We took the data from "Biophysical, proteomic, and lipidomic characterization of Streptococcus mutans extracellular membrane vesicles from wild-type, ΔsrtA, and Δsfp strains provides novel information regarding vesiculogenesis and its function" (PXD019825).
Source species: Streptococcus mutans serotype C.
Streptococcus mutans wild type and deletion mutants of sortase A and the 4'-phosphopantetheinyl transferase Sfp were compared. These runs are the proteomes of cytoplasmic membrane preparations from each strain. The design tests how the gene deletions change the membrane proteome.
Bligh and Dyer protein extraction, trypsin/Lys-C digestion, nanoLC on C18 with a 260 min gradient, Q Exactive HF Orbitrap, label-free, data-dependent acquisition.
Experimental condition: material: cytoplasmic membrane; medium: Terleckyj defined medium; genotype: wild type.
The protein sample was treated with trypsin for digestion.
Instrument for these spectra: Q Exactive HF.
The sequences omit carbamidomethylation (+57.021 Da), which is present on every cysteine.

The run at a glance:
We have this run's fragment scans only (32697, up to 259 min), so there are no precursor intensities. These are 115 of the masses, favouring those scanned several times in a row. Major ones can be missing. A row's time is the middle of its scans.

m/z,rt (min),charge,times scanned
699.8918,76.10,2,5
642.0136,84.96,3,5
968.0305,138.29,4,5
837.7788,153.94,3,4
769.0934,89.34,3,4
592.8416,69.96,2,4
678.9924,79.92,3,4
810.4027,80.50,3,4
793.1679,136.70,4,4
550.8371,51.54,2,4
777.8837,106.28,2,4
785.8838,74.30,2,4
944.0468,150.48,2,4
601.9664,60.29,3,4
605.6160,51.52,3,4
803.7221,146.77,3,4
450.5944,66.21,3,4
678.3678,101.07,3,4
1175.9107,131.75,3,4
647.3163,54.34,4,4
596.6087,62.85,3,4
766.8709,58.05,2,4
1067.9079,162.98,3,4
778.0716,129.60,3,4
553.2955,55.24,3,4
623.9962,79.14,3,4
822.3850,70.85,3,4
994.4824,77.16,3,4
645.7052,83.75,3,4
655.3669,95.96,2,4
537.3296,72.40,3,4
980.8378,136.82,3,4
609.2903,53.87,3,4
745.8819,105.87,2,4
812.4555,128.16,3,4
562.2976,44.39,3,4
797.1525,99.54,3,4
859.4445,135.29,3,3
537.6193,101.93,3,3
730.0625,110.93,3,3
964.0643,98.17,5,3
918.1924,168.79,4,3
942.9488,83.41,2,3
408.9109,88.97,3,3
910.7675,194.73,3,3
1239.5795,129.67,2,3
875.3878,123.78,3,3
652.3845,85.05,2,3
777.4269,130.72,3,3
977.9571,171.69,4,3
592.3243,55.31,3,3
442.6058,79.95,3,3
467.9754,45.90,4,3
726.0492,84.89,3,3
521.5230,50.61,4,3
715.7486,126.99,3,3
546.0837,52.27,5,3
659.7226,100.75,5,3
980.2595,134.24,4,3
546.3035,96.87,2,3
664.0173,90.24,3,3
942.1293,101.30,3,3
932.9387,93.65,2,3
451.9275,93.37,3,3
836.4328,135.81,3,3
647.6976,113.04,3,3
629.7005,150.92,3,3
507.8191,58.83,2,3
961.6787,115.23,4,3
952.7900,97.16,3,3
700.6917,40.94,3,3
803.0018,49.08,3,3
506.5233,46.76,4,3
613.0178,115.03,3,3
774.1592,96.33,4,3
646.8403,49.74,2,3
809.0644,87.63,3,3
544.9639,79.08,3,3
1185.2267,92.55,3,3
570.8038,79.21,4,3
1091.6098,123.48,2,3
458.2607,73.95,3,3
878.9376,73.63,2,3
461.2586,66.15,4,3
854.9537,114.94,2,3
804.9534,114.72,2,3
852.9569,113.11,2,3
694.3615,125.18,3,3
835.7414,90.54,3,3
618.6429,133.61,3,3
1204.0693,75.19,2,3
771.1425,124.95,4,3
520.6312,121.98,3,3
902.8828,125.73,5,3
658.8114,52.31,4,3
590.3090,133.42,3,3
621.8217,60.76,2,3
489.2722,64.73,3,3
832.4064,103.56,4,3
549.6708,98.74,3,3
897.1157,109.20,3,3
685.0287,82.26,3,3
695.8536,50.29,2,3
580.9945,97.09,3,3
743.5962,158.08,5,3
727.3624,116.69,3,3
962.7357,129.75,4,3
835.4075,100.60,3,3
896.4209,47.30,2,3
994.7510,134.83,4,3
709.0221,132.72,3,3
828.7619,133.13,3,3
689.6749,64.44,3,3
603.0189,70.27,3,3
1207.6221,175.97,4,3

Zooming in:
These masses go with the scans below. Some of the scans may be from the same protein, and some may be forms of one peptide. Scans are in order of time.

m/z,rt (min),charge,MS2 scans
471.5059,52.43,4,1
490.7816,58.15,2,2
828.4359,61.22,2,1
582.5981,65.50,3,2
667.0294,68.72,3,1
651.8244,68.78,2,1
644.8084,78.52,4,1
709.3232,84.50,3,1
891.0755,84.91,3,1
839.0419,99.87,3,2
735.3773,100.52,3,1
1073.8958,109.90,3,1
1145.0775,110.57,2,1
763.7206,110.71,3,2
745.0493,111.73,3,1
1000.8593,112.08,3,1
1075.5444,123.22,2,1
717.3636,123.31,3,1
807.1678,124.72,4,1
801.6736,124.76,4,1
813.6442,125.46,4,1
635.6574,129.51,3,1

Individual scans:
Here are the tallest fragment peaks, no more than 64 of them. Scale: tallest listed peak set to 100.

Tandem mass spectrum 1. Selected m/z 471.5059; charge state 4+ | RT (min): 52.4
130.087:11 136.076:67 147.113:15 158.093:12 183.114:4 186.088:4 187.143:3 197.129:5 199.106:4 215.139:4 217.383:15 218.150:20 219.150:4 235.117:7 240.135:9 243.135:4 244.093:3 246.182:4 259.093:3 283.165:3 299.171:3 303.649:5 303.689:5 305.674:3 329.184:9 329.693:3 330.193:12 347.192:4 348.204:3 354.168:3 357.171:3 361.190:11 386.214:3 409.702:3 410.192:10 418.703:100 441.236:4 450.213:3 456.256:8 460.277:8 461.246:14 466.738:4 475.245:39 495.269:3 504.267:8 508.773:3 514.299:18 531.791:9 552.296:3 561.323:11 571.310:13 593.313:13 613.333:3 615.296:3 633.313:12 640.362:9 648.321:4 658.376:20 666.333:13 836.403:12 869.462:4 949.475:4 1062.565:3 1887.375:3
Fragment annotation: y1 = 147.11, y2 = 218.15, y3 = 347.19, y4 = 460.28, y5 = 561.32, y6 = 658.38, y6++ = 329.69, b4 = 456.26, b5 = 593.31, b6++ = 361.19, b7 = 836.40, b7++ = 418.70, b8 = 949.48, b8++ = 475.25, b9 = 1062.57, b9++ = 531.79, y1-NH3 = 130.09, y3-H2O = 329.18, y6-H2O = 640.36, b7-H2O++ = 409.70, b7-NH3++ = 410.19, int TL-CO = 187.14, int TL-H2O = 197.13, int PT = 199.11, int TL = 215.14, int LE = 243.14, int QD = 244.09, int PTLE = 441.24, imm. Y = 136.08
ID: ARIDHQDLLYPTLEAK [0.99]
From: Protein translocase subunit SecA (secA, Q8DSF0)

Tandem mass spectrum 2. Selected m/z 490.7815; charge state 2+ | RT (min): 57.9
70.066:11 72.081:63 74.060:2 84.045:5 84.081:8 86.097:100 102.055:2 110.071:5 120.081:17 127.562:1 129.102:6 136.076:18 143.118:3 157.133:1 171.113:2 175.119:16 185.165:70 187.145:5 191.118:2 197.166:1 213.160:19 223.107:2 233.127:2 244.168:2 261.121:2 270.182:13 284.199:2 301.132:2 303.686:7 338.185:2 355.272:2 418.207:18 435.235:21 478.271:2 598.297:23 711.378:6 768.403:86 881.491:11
Fragment annotation: y1 = 175.12, y2 = 338.19, y3 = 435.24, y4 = 598.30, y5 = 711.38, y6 = 768.40, y7 = 881.49, b2 = 213.16, b3 = 270.18, y3-NH3 = 418.21, a2 = 185.17, int LG-CO = 143.12, int LG = 171.11, int LGL = 284.20, imm. P = 70.07, imm. V = 72.08, imm. L/I = 86.10, imm. Y = 136.08
ID: VLGLYPYR [0.99]
From: Protein translocase subunit SecA (secA, Q8DSF0)

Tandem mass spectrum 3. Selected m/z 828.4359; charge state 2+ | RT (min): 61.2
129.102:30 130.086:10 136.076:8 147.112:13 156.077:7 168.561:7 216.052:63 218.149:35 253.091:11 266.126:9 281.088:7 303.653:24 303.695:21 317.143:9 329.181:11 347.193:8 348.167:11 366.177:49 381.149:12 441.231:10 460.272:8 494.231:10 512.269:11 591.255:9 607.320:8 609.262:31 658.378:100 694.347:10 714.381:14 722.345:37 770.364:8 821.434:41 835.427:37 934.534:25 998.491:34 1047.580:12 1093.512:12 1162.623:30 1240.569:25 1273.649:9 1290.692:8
Relative to scan 1, this peptide measures about 227.14 Da lighter. The peaks in common include scan 1's y1, y2, y3, y4 and y6. Moved by the same mass: that scan's b5 to 366.18 (b3 here), b7 to 609.26 (b5 here), b8 to 722.35 (b6 here), b9 to 835.43 (b7 here).
Fragment annotation: y1 = 147.11, y2 = 218.15, y3 = 347.19, y4 = 460.27, y6 = 658.38, y7 = 821.43, y8 = 934.53, y10 = 1162.62, y11 = 1290.69, y12++ = 714.38, b3 = 366.18, b4 = 494.23, b5 = 609.26, b6 = 722.35, b7 = 835.43, b8 = 998.49, y1-H2O = 129.10, y1-NH3 = 130.09, y3-H2O = 329.18, y11-NH3 = 1273.65, b3-H2O = 348.17, b5-H2O = 591.26, a6 = 694.35, int DH = 253.09, int HQ = 266.13, int DHQ = 381.15, int PTLE = 441.23, int PTLEA = 512.27, imm. Y = 136.08
ID: IDHQDLLYPTLEAK [0.99]
From: Protein translocase subunit SecA (secA, Q8DSF0)

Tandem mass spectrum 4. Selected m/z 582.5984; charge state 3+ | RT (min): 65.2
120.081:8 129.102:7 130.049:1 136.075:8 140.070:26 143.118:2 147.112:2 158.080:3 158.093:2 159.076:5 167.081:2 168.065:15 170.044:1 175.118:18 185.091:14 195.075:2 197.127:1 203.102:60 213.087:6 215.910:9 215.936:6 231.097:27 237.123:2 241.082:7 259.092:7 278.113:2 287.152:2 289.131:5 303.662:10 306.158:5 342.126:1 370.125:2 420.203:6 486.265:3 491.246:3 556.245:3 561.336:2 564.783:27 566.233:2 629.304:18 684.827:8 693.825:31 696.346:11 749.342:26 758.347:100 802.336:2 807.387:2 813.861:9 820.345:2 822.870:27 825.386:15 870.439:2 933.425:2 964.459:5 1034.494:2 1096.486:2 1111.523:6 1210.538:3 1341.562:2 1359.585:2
Fragment annotation: y1 = 175.12, y2 = 306.16, y3 = 420.20, y5 = 696.35, y6 = 825.39, y7++ = 491.25, y8++ = 564.78, y9++ = 629.30, y10++ = 693.83, y11++ = 758.35, y12++ = 822.87, b2 = 231.10, y1-NH3 = 158.09, y2-NH3 = 289.13, y4-NH3 = 566.23, y6-H2O = 807.39, y7-NH3 = 964.46, y8-NH3 = 1111.52, y10-H2O++ = 684.83, y11-H2O++ = 749.34, y12-H2O++ = 813.86, b2-H2O = 213.09, b3-H2O = 342.13, a2 = 203.10, int EE-H2O = 241.08, int EE = 259.09, int YN = 278.11, imm. F = 120.08, imm. Y = 136.08
ID: TEEEEFREIYNMR [0.99]
From: Protein translocase subunit SecA (secA, Q8DSF0)

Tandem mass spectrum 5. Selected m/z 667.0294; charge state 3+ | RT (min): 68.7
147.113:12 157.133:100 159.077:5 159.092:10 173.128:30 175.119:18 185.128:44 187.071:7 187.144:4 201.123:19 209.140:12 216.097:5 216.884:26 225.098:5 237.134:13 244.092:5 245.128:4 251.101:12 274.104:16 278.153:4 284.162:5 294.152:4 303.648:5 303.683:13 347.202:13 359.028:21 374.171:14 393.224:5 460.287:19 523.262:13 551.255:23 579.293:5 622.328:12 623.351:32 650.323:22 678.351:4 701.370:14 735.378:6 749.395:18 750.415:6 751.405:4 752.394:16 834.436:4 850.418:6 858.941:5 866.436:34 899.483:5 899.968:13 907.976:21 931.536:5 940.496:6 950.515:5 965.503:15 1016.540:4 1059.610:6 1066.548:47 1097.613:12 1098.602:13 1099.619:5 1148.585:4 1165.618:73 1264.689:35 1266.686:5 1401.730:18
Fragment annotation: y1 = 175.12, y3 = 347.20, y4 = 460.29, y5 = 623.35, y6 = 752.39, y7 = 866.44, y8 = 965.50, y9 = 1066.55, y10 = 1165.62, y11 = 1264.69, y12 = 1401.73, y12++ = 701.37, y17++ = 907.98, b2 = 185.13, b8 = 735.38, b9 = 834.44, y10-NH3 = 1148.59, b11-H2O = 1016.54, a2 = 157.13, int GE-CO = 159.08, int VT-CO = 173.13, int GE = 187.07, int VT = 201.12, int VH-CO = 209.14, int NE-CO = 216.10, int VH = 237.13, int NE = 244.09, int GVHV = 393.22
ID: ALAGEGVHVVTVNEYLATR [0.99]
From: Protein translocase subunit SecA (secA, Q8DSF0)

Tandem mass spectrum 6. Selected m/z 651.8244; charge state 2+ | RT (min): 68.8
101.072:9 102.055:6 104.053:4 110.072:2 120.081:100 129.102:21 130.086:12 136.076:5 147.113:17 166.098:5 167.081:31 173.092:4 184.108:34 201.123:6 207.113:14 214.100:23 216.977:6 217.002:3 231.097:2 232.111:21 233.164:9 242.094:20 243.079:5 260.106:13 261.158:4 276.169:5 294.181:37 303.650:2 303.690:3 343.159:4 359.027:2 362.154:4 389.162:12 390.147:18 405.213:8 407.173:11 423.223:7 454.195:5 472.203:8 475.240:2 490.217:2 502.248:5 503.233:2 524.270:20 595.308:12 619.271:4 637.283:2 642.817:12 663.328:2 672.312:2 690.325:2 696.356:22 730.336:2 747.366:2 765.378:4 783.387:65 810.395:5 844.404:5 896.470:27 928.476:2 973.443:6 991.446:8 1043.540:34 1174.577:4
Fragment annotation: y1 = 147.11, y2 = 294.18, y3 = 423.22, y4 = 524.27, y5 = 595.31, y6 = 696.36, y7 = 783.39, y8 = 896.47, y9 = 1043.54, y10 = 1174.58, b2 = 260.11, b3 = 407.17, y1-H2O = 129.10, y1-NH3 = 130.09, y2-H2O = 276.17, y3-H2O = 405.21, y7-H2O = 765.38, b2-H2O = 242.09, b2-NH3 = 243.08, b3-H2O = 389.16, b3-NH3 = 390.15, b4-H2O = 502.25, b4-NH3 = 503.23, b6-H2O = 690.33, b9-H2O = 991.45, a1 = 101.07, a2 = 232.11, parent-H2O++ = 642.82, int TA = 173.09, int LS = 201.12, int TE = 231.10, int FL-CO = 233.16, int FL = 261.16, imm. E = 102.06, imm. M = 104.05, imm. F = 120.08
ID: QMFLSTATEFK [0.99]
From: Magnesium transporter CorA family protein (IGS65_009190, A0AAX1K2B5)

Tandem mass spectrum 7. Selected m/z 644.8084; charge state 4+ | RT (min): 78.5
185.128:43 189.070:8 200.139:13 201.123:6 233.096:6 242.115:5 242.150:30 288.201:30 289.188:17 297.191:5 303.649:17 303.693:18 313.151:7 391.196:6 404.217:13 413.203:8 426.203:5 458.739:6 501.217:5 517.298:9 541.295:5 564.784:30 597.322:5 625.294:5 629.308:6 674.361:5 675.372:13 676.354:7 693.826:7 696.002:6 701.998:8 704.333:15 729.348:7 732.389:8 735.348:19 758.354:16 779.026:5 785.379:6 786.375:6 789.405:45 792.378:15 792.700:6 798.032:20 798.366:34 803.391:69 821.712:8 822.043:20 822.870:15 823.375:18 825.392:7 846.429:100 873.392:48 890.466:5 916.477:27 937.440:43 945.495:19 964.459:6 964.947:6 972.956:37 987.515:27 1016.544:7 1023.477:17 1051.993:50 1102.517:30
Against scan 4, this peptide measures about 830.43 Da heavier. The peaks in common include that scan's y6, y8++, y9++, y10++, y11++ and y12++.
Fragment annotation: y6 = 825.39, y6++ = 413.20, y8++ = 564.78, y9++ = 629.31, y10++ = 693.83, y11++ = 758.35, y12++ = 822.87, y13++ = 873.39, y14++ = 937.44, y14+++ = 625.29, y15++ = 972.96, y16++ = 1023.48, y17++ = 1051.99, y18++ = 1102.52, y18+++ = 735.35, y19+++ = 779.03, y20+++ = 798.03, y21+++ = 821.71, b2 = 185.13, b3 = 242.15, b15++ = 798.37, y7-NH3 = 964.46, int GM = 189.07, int AK = 200.14, int MT = 233.10, y21+++ iso1 = 822.04, y12++ iso1 = 823.38
ID: LAGMTGTAKTEEEEFREIYNMR [0.99]
From: Protein translocase subunit SecA (secA, Q8DSF0)
Likely interfering peptide: DFKPDTVIAVGGGSALDAAK, 3+, precursor 644.67. Ions: y3 = 289.19, b3 = 391.20, y4 = 404.22, y5 = 517.30, y8 = 732.39, y9 = 789.41, b7 = 803.39, y10 = 846.43, b8 = 916.48, y11 = 945.50, b9 = 987.52

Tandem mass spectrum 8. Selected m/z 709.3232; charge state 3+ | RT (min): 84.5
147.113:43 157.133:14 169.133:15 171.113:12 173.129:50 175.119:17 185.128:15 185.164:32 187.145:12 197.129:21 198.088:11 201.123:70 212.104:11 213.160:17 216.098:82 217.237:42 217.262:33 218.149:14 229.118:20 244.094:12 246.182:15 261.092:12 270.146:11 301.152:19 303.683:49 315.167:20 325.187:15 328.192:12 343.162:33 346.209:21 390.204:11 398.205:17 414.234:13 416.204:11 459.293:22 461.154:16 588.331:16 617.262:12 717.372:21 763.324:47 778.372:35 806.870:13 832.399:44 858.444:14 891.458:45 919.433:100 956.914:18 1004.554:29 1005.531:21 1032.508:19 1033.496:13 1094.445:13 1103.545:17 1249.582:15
Fragment annotation: y1 = 147.11, y2 = 218.15, y3 = 346.21, y4 = 459.29, y5 = 588.33, y6 = 717.37, y7 = 832.40, y8 = 919.43, y9 = 1032.51, y10 = 1103.55, b2 = 229.12, b7 = 763.32, b10 = 1094.45, b6-NH3 = 617.26, a2 = 201.12
ID: VEGYANEMEALSDEELQAK [0.99]
From: Protein translocase subunit SecA (secA, Q8DSF0)

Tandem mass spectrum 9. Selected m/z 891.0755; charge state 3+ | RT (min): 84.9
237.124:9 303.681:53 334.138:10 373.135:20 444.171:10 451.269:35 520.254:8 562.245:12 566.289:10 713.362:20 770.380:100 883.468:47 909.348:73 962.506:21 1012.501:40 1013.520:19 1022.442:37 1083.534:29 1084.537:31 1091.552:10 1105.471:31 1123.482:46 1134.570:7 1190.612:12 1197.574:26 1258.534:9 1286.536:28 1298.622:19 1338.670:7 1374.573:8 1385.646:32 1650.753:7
Fragment annotation: y3 = 451.27, y4 = 566.29, y5 = 713.36, y6 = 770.38, y7 = 883.47, y8 = 1012.50, y9 = 1083.53, y10 = 1197.57, y11 = 1298.62, y12 = 1385.65, b4 = 520.25, b7 = 909.35, b8 = 1022.44, b9 = 1123.48, b9++ = 562.25, b10 = 1286.54, b9-H2O = 1105.47, y9 iso1 = 1084.54
ID: REAYNCDITYSTNAEIGFDYLR [0.99]
From: Protein translocase subunit SecA (secA, Q8DSF0)
Likely interfering peptide: DEQAFVEGQISSIETK, 2+, precursor 890.94. Ions: b3 = 373.14, b4 = 444.17, y9 = 962.51, y10 = 1091.55

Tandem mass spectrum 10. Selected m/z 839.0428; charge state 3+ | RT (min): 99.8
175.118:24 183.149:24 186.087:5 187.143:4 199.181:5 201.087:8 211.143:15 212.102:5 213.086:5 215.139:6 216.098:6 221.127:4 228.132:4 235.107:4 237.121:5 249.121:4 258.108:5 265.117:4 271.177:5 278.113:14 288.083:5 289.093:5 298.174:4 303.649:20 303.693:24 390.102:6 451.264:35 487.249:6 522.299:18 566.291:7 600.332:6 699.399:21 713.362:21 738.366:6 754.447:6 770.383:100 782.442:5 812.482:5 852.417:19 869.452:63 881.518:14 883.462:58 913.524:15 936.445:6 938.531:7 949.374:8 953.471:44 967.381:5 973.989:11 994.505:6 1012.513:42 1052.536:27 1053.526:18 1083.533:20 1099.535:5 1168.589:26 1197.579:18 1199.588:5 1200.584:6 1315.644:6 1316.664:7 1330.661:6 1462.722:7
Relative to scan 9, this peptide measures about 156.10 Da lighter. Recurring here: that scan's y3, y4, y5, y6, y7, y8, y9 and y10. Moved by the same mass: scan 9's b9 to 967.38 (b8 here).
Fragment annotation: y1 = 175.12, y3 = 451.26, y4 = 566.29, y5 = 713.36, y6 = 770.38, y7 = 883.46, y8 = 1012.51, y9 = 1083.53, y10 = 1197.58, b2 = 201.09, b8 = 967.38, y2-NH3 = 271.18, y8-H2O = 994.51, b8-H2O = 949.37
ID: EAYNCDITYSTNAEIGFDYLR [0.99]
From: Protein translocase subunit SecA (secA, Q8DSF0)

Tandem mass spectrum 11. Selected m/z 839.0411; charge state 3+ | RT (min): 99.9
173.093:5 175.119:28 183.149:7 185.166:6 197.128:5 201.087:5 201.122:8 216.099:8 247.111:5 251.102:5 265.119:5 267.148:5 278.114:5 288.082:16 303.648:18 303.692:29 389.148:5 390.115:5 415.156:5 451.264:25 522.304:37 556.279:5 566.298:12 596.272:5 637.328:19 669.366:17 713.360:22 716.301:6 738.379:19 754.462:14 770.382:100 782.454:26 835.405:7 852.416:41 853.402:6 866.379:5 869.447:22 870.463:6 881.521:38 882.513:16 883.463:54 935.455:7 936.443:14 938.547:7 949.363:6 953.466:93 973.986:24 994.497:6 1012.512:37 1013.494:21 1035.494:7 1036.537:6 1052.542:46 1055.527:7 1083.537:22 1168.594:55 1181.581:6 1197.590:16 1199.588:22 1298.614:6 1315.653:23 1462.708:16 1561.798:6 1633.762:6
Same precursor as scan 10 and at about the same time. Recurring here: scan 10's y3, y4, y5, y6, y7, y8, y9 and y10.
Fragment annotation: y1 = 175.12, y3 = 451.26, y4 = 566.30, y5 = 713.36, y6 = 770.38, y7 = 883.46, y8 = 1012.51, y9 = 1083.54, y10 = 1197.59, y11 = 1298.61, b2 = 201.09, y8-H2O = 994.50, b8-H2O = 949.36, a2 = 173.09, int CDI = 389.15
ID: EAYNCDITYSTNAEIGFDYLR [0.99]
From: Protein translocase subunit SecA (secA, Q8DSF0)

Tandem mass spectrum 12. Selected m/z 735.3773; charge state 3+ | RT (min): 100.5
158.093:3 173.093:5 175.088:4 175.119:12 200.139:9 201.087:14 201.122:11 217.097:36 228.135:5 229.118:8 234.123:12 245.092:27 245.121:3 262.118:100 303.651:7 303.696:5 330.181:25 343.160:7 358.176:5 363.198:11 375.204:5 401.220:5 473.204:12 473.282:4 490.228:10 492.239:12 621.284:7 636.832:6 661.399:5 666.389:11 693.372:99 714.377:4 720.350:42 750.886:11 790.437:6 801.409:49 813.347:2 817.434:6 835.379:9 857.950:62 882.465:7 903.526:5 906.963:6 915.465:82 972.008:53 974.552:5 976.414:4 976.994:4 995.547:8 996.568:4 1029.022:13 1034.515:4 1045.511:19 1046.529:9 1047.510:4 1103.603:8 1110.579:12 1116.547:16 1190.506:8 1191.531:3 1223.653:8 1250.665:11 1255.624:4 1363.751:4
Fragment annotation: y1 = 175.12, y3 = 363.20, y4 = 492.24, y5 = 621.28, y6 = 720.35, y7 = 835.38, y9 = 1045.51, y10 = 1116.55, y11++ = 636.83, y12++ = 693.37, y13++ = 750.89, y14++ = 801.41, y15++ = 857.95, y16++ = 915.47, y18++ = 1029.02, b2 = 262.12, b3 = 375.20, b4 = 490.23, y1-NH3 = 158.09, y2-NH3 = 245.12, y11-NH3 = 1255.62, b2-NH3 = 245.09, b3-NH3 = 358.18, b4-NH3 = 473.20, a2 = 234.12, int NI-CO = 200.14, int ID-CO = 201.12, int NI = 228.14, int ID = 229.12, int NID = 343.16
ID: FNIDITDLRAPLDVEETSR [0.99]
From: Magnesium transporter CorA family protein (IGS65_009190, A0AAX1K2B5)

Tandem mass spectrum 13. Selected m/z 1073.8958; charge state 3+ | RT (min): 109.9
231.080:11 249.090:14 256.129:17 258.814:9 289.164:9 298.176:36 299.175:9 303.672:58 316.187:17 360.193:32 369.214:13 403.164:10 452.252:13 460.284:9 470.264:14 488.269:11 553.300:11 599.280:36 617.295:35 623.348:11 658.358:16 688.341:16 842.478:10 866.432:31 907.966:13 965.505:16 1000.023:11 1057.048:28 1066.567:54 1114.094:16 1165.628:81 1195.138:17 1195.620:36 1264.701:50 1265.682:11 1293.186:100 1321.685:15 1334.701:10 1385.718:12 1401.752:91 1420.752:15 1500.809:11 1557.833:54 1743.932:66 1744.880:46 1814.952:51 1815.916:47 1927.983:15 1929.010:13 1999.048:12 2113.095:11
Against scan 5, the neutral mass is about 1220.60 Da heavier. Shared peaks include scan 5's y5, y7, y8, y9, y10, y11, y12 and y17++.
Fragment annotation: y4 = 460.28, y5 = 623.35, y7 = 866.43, y8 = 965.51, y9 = 1066.57, y10 = 1165.63, y11 = 1264.70, y12 = 1401.75, y13 = 1500.81, y14 = 1557.83, y16 = 1743.93, y17 = 1814.95, y17++ = 907.97, y19 = 1999.05, y19++ = 1000.02, y20 = 2113.10, y20++ = 1057.05, y22++ = 1195.14, y24++ = 1293.19, b3 = 316.19, b5 = 488.27, y5-NH3++ = 303.67, b3-H2O = 298.18, b4-H2O = 369.21, b5-H2O = 470.26, b6-H2O = 617.30, int TM[+15.9949]-H2O = 231.08, int TM[+15.9949] = 249.09, int PVY = 360.19, int PVYLNA = 658.36
ID: TLTATM[+15.9949]PVYLNALAGEGVHVVTVNEYLATR [0.99]
From: Protein translocase subunit SecA (secA, Q8DSF0)

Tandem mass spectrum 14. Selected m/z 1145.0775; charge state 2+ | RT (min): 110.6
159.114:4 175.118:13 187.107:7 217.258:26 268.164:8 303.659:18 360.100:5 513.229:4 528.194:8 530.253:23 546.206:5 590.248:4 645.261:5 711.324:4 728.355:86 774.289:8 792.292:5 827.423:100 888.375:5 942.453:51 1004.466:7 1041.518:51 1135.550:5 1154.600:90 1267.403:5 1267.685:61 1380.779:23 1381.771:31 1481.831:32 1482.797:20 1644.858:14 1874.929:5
Fragment annotation: y1 = 175.12, y6 = 728.36, y7 = 827.42, y8 = 942.45, y9 = 1041.52, y10 = 1154.60, y11 = 1267.69, y12 = 1380.78, y16 = 1874.93, b2 = 187.11, b10 = 1135.55, y4-NH3 = 513.23, y6-NH3 = 711.32, b3-H2O = 268.16, a2 = 159.11, int EDD = 360.10, y12 iso1 = 1381.77
ID: VSVEDDYTLIIVDVPTPEER [0.99]
From: Magnesium transporter CorA family protein (IGS65_009190, A0AAX1K2B5)

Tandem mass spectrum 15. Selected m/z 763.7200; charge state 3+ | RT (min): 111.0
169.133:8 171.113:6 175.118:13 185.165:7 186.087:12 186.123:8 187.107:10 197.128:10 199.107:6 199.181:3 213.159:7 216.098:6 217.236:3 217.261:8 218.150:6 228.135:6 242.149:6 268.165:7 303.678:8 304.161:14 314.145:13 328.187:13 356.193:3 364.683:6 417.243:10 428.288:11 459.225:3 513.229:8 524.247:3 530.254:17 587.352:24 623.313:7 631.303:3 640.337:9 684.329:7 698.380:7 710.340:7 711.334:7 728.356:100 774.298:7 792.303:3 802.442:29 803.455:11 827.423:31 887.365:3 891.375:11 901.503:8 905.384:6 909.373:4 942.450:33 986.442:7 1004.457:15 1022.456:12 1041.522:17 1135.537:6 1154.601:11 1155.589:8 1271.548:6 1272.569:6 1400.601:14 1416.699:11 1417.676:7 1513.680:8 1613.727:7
The same neutral mass as scan 14, in a different charge state and at about the same time. Shared peaks include scan 14's b2, y1, y6, y7, y8, y9 and y10.
Fragment annotation: y1 = 175.12, y2 = 304.16, y5 = 631.30, y6 = 728.36, y6++ = 364.68, y7 = 827.42, y8 = 942.45, y9 = 1041.52, y10 = 1154.60, b2 = 187.11, b8 = 909.37, b9 = 1022.46, y4-NH3 = 513.23, y6-H2O = 710.34, y6-NH3 = 711.33, b3-H2O = 268.17, b8-H2O = 891.38, b9-H2O = 1004.46, int VP-CO = 169.13, int PT-CO = 171.11, int IV-CO = 185.17, int VP = 197.13, int PT = 199.11, int IV = 213.16, int IVD = 328.19
ID: VSVEDDYTLIIVDVPTPEER [0.99]
From: Magnesium transporter CorA family protein (IGS65_009190, A0AAX1K2B5)

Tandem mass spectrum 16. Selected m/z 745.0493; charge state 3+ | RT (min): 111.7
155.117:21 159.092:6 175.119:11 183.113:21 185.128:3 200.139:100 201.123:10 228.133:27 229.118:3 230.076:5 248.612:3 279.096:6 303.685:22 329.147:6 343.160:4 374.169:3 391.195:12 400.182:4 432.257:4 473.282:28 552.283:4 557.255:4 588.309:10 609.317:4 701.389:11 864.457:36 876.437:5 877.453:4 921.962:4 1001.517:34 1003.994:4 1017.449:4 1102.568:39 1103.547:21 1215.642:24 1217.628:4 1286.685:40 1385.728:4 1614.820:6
Fragment annotation: y1 = 175.12, y4 = 473.28, y5 = 588.31, y6 = 701.39, y7 = 864.46, y8 = 1001.52, y9 = 1102.57, y10 = 1215.64, y11 = 1286.69, y14 = 1614.82, y16++ = 921.96, b2 = 228.13, b3 = 391.20, b3-NH3 = 374.17, a2 = 200.14, int AL = 185.13, int DI-CO = 201.12, int DI = 229.12, int DN = 230.08, int YD = 279.10, int DNV = 329.15, int IDN = 343.16, int DNVA = 400.18
ID: NLYDIDNVALTHYIDNALR [0.99]
From: Protein translocase subunit SecA (secA, Q8DSF0)

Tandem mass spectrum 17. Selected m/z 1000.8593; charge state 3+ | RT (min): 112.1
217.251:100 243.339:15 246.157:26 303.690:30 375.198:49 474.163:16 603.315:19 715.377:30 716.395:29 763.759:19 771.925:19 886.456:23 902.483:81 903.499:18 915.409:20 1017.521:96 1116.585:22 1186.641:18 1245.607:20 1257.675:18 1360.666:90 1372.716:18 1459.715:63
Fragment annotation: y2 = 246.16, y3 = 375.20, y5 = 603.32, y6 = 716.40, y8 = 902.48, y9 = 1017.52, y10 = 1116.59, y12 = 1360.67, y13 = 1459.72, b7 = 886.46
ID: KENMVQRPLNFALVDEVDSVLIDEAR [0.90]
From: Protein translocase subunit SecA (secA, Q8DSF0)

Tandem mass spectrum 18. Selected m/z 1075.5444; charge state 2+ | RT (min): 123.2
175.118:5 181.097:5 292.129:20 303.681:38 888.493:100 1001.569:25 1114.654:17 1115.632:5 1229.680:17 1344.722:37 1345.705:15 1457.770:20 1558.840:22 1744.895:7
Fragment annotation: y1 = 175.12, y8 = 888.49, y9 = 1001.57, y10 = 1114.65, y11 = 1229.68, y12 = 1344.72, y14 = 1558.84, y16 = 1744.90, b2 = 292.13
ID: YQNGETLDDLLPEAFAVVR [0.99]
From: Protein translocase subunit SecA (secA, Q8DSF0)

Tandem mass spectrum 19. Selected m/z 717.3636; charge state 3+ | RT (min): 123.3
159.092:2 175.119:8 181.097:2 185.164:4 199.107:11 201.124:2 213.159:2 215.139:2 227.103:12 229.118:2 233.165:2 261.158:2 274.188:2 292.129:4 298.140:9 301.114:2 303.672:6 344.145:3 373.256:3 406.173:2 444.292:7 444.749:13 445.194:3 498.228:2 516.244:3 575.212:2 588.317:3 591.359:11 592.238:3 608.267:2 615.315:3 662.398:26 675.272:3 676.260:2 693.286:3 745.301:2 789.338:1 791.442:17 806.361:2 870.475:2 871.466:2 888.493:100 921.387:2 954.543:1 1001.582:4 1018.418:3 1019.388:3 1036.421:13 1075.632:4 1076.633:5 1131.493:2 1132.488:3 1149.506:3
Same neutral mass as scan 18, in a different charge state and at about the same time. The peaks in common include scan 18's b2, y1, y8 and y9.
Fragment annotation: y1 = 175.12, y2 = 274.19, y3 = 373.26, y4 = 444.29, y5 = 591.36, y6 = 662.40, y7 = 791.44, y8 = 888.49, y8++ = 444.75, y9 = 1001.58, b2 = 292.13, b3 = 406.17, b5 = 592.24, b6 = 693.29, b7 = 806.36, b8 = 921.39, b9 = 1036.42, b10 = 1149.51, y8-H2O = 870.48, y8-NH3 = 871.47, b5-NH3 = 575.21, b6-H2O = 675.27, b6-NH3 = 676.26, b7-NH3 = 789.34, b9-H2O = 1018.42, b9-NH3 = 1019.39, b10-H2O = 1131.49, b10-NH3 = 1132.49, int PE-CO = 199.11, int LD-CO = 201.12, int TL = 215.14, int PE = 227.10, int LD = 229.12, int PEA = 298.14, int NGE = 301.11, int LDD = 344.15, int TLDD = 445.19, int PEAFA = 516.24, int PEAFAV = 615.32
ID: YQNGETLDDLLPEAFAVVR [0.98]
From: Protein translocase subunit SecA (secA, Q8DSF0)

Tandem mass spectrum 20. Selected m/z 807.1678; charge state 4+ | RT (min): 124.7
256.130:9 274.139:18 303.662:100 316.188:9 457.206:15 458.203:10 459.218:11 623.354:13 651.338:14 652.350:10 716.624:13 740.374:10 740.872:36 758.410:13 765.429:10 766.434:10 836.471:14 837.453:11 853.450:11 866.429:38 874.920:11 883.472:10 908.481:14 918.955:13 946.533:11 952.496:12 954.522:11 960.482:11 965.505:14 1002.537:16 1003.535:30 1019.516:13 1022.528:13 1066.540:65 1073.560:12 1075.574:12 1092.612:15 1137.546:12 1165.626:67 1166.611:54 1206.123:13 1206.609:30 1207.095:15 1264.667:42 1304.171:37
Fragment annotation: y5 = 623.35, y7 = 866.43, y8 = 965.51, y9 = 1066.54, y10 = 1165.63, y11 = 1264.67, y17++ = 918.96, y22++ = 1206.12, y23+++ = 837.45, y24++ = 1304.17, b3 = 316.19, y5-NH3++ = 303.66, y16-NH3++ = 874.92, b9-H2O = 960.48, b10-H2O = 1073.56, b20-NH3++ = 1022.53, int TAT-H2O = 256.13, int TAT = 274.14
ID: TLTATMPVYLNALAGEGVHVVTVNEYLATR and a sodium ion in place of a proton (+21.982 Da), position not fixed by the fragments [0.40]
From: Protein translocase subunit SecA (secA, Q8DSF0), if the peptide is right

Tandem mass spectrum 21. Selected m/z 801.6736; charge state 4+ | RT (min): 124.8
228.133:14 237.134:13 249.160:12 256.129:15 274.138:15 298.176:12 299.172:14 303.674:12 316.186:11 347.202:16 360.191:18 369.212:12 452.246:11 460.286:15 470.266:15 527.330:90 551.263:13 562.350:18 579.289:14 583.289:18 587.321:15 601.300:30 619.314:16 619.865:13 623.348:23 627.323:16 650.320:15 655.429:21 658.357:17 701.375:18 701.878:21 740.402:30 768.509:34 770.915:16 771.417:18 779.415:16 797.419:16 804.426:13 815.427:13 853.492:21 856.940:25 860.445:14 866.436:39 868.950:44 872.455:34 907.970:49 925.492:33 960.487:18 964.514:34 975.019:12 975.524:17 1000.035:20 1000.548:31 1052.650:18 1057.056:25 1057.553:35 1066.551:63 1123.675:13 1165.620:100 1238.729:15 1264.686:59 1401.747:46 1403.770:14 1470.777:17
Against scan 13, the neutral mass is about 16.00 Da lighter. Shared peaks include scan 13's y7, y9, y10, y11, y12, y17++, y19++ and y20++.
Fragment annotation: y3 = 347.20, y4 = 460.29, y5 = 623.35, y7 = 866.44, y9 = 1066.55, y10 = 1165.62, y11 = 1264.69, y12 = 1401.75, y12++ = 701.38, y14++ = 779.42, y16++ = 872.46, y17++ = 907.97, y18++ = 964.51, y19++ = 1000.04, y20++ = 1057.06, b3 = 316.19, b6 = 619.31, b8 = 815.43, y14-NH3++ = 770.92, b3-H2O = 298.18, b4-H2O = 369.21, b5-H2O = 470.27, b6-H2O = 601.30, b9-H2O = 960.49, parent-NH3++++ = 797.42, int LN = 228.13, int VH = 237.13, int TAT-H2O = 256.13, int TAT = 274.14, int LNA = 299.17, int PVY = 360.19, int PVYLN = 587.32, int PVYLNA = 658.36, y12++ iso1 = 701.88, y14-NH3++ iso1 = 771.42, y20++ iso1 = 1057.55
ID: TLTATMPVYLNALAGEGVHVVTVNEYLATR [0.99]
From: Protein translocase subunit SecA (secA, Q8DSF0)
Likely interfering peptide: QRQDVILFIDEIHEIVGAGSAGDGNMDAGNILKPALAR, 5+, precursor 801.62. Ions: y5 = 527.33, b5 = 627.32, b6 = 740.40, y7 = 768.51, b7 = 853.49, y10 = 1052.65

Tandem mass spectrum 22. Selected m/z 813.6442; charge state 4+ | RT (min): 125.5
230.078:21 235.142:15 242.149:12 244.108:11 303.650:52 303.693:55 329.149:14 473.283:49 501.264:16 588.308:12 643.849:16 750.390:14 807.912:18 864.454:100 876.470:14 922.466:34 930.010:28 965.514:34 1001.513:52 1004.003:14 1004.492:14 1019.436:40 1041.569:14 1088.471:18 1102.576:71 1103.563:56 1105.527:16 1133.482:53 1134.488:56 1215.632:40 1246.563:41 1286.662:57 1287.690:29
Compared with scan 16, this peptide measures about 1018.42 Da heavier. Recurring here: that scan's y4, y5, y7, y8, y9, y10 and y11. Moved by the same mass: scan 16's b2 to 1246.56 (b10 here).
Fragment annotation: y4 = 473.28, y5 = 588.31, y7 = 864.45, y8 = 1001.51, y8++ = 501.26, y9 = 1102.58, y10 = 1215.63, y11 = 1286.66, y11++ = 643.85, y13++ = 750.39, y14++ = 807.91, b8 = 1019.44, b9 = 1133.48, b10 = 1246.56, int DN = 230.08, b9 iso1 = 1134.49
ID: AEEYFHLENLYDIDNVALTHYIDNALR [0.90]
From: Protein translocase subunit SecA (secA, Q8DSF0)

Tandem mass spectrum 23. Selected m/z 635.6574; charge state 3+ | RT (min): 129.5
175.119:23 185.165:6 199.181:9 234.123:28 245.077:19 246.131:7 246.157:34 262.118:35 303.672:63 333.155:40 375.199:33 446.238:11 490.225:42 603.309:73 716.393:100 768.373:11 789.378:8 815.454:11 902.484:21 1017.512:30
Against scan 17, the neutral mass is about 1095.61 Da lighter. The peaks in common include scan 17's y2, y3, y5, y6, y8 and y9.
Fragment annotation: y1 = 175.12, y2 = 246.16, y3 = 375.20, y4 = 490.23, y5 = 603.31, y6 = 716.39, y7 = 815.45, y8 = 902.48, y9 = 1017.51, b2 = 262.12, b3 = 333.16, b4 = 446.24, b7 = 789.38, a2 = 234.12, int DE = 245.08
ID: NFALVDEVDSVLIDEAR [0.99]
From: Protein translocase subunit SecA (secA, Q8DSF0)

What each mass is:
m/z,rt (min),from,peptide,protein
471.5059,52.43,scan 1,ARIDHQDLLYPTLEAK,secA
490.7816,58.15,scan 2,VLGLYPYR,secA
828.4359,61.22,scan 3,IDHQDLLYPTLEAK,secA
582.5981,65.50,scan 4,TEEEEFREIYNMR,secA
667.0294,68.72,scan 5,ALAGEGVHVVTVNEYLATR,secA
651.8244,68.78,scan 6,QMFLSTATEFK,Magnesium transporter CorA family protein (A0AAX1K2B5)
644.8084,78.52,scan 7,LAGMTGTAKTEEEEFREIYNMR,secA
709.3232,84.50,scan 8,VEGYANEMEALSDEELQAK,secA
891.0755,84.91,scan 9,REAYNCDITYSTNAEIGFDYLR,secA
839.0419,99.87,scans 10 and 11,EAYNCDITYSTNAEIGFDYLR,secA
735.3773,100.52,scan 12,FNIDITDLRAPLDVEETSR,Magnesium transporter CorA family protein (A0AAX1K2B5)
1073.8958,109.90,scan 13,TLTATM[+15.9949]PVYLNALAGEGVHVVTVNEYLATR,secA
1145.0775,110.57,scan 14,VSVEDDYTLIIVDVPTPEER,Magnesium transporter CorA family protein (A0AAX1K2B5)
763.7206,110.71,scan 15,VSVEDDYTLIIVDVPTPEER,Magnesium transporter CorA family protein (A0AAX1K2B5)
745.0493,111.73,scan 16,NLYDIDNVALTHYIDNALR,secA
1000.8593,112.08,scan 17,KENMVQRPLNFALVDEVDSVLIDEAR,secA
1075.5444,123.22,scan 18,YQNGETLDDLLPEAFAVVR,secA
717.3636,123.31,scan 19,YQNGETLDDLLPEAFAVVR,secA
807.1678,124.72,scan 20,TLTATMPVYLNALAGEGVHVVTVNEYLATR with a sodium ion in place of a proton (+21.982 Da) (unlocalised) (only a guess),"secA, if the peptide is right"
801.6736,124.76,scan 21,TLTATMPVYLNALAGEGVHVVTVNEYLATR,secA
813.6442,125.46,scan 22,AEEYFHLENLYDIDNVALTHYIDNALR,secA
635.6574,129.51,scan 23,NFALVDEVDSVLIDEAR,secA

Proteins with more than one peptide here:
- Scans 1, 2, 3, 4, 5, 7, 8, 9, 10, 11, 13, 16, 17, 18, 19, 21, 22 and 23: 15 peptides of Protein translocase subunit SecA (secA, Q8DSF0). These scans cover residues 26-44, 52-70, 76-83, 107-136, 165-186, 193-218, 269-295, 368-389 and 400-415 of its 839 residues. Scan 20 may belong here too.
- Scans 6, 12, 14 and 15: 3 peptides of Magnesium transporter CorA family protein (IGS65_009190, A0AAX1K2B5). These scans cover residues 3-13 and 41-79 of its 314 residues.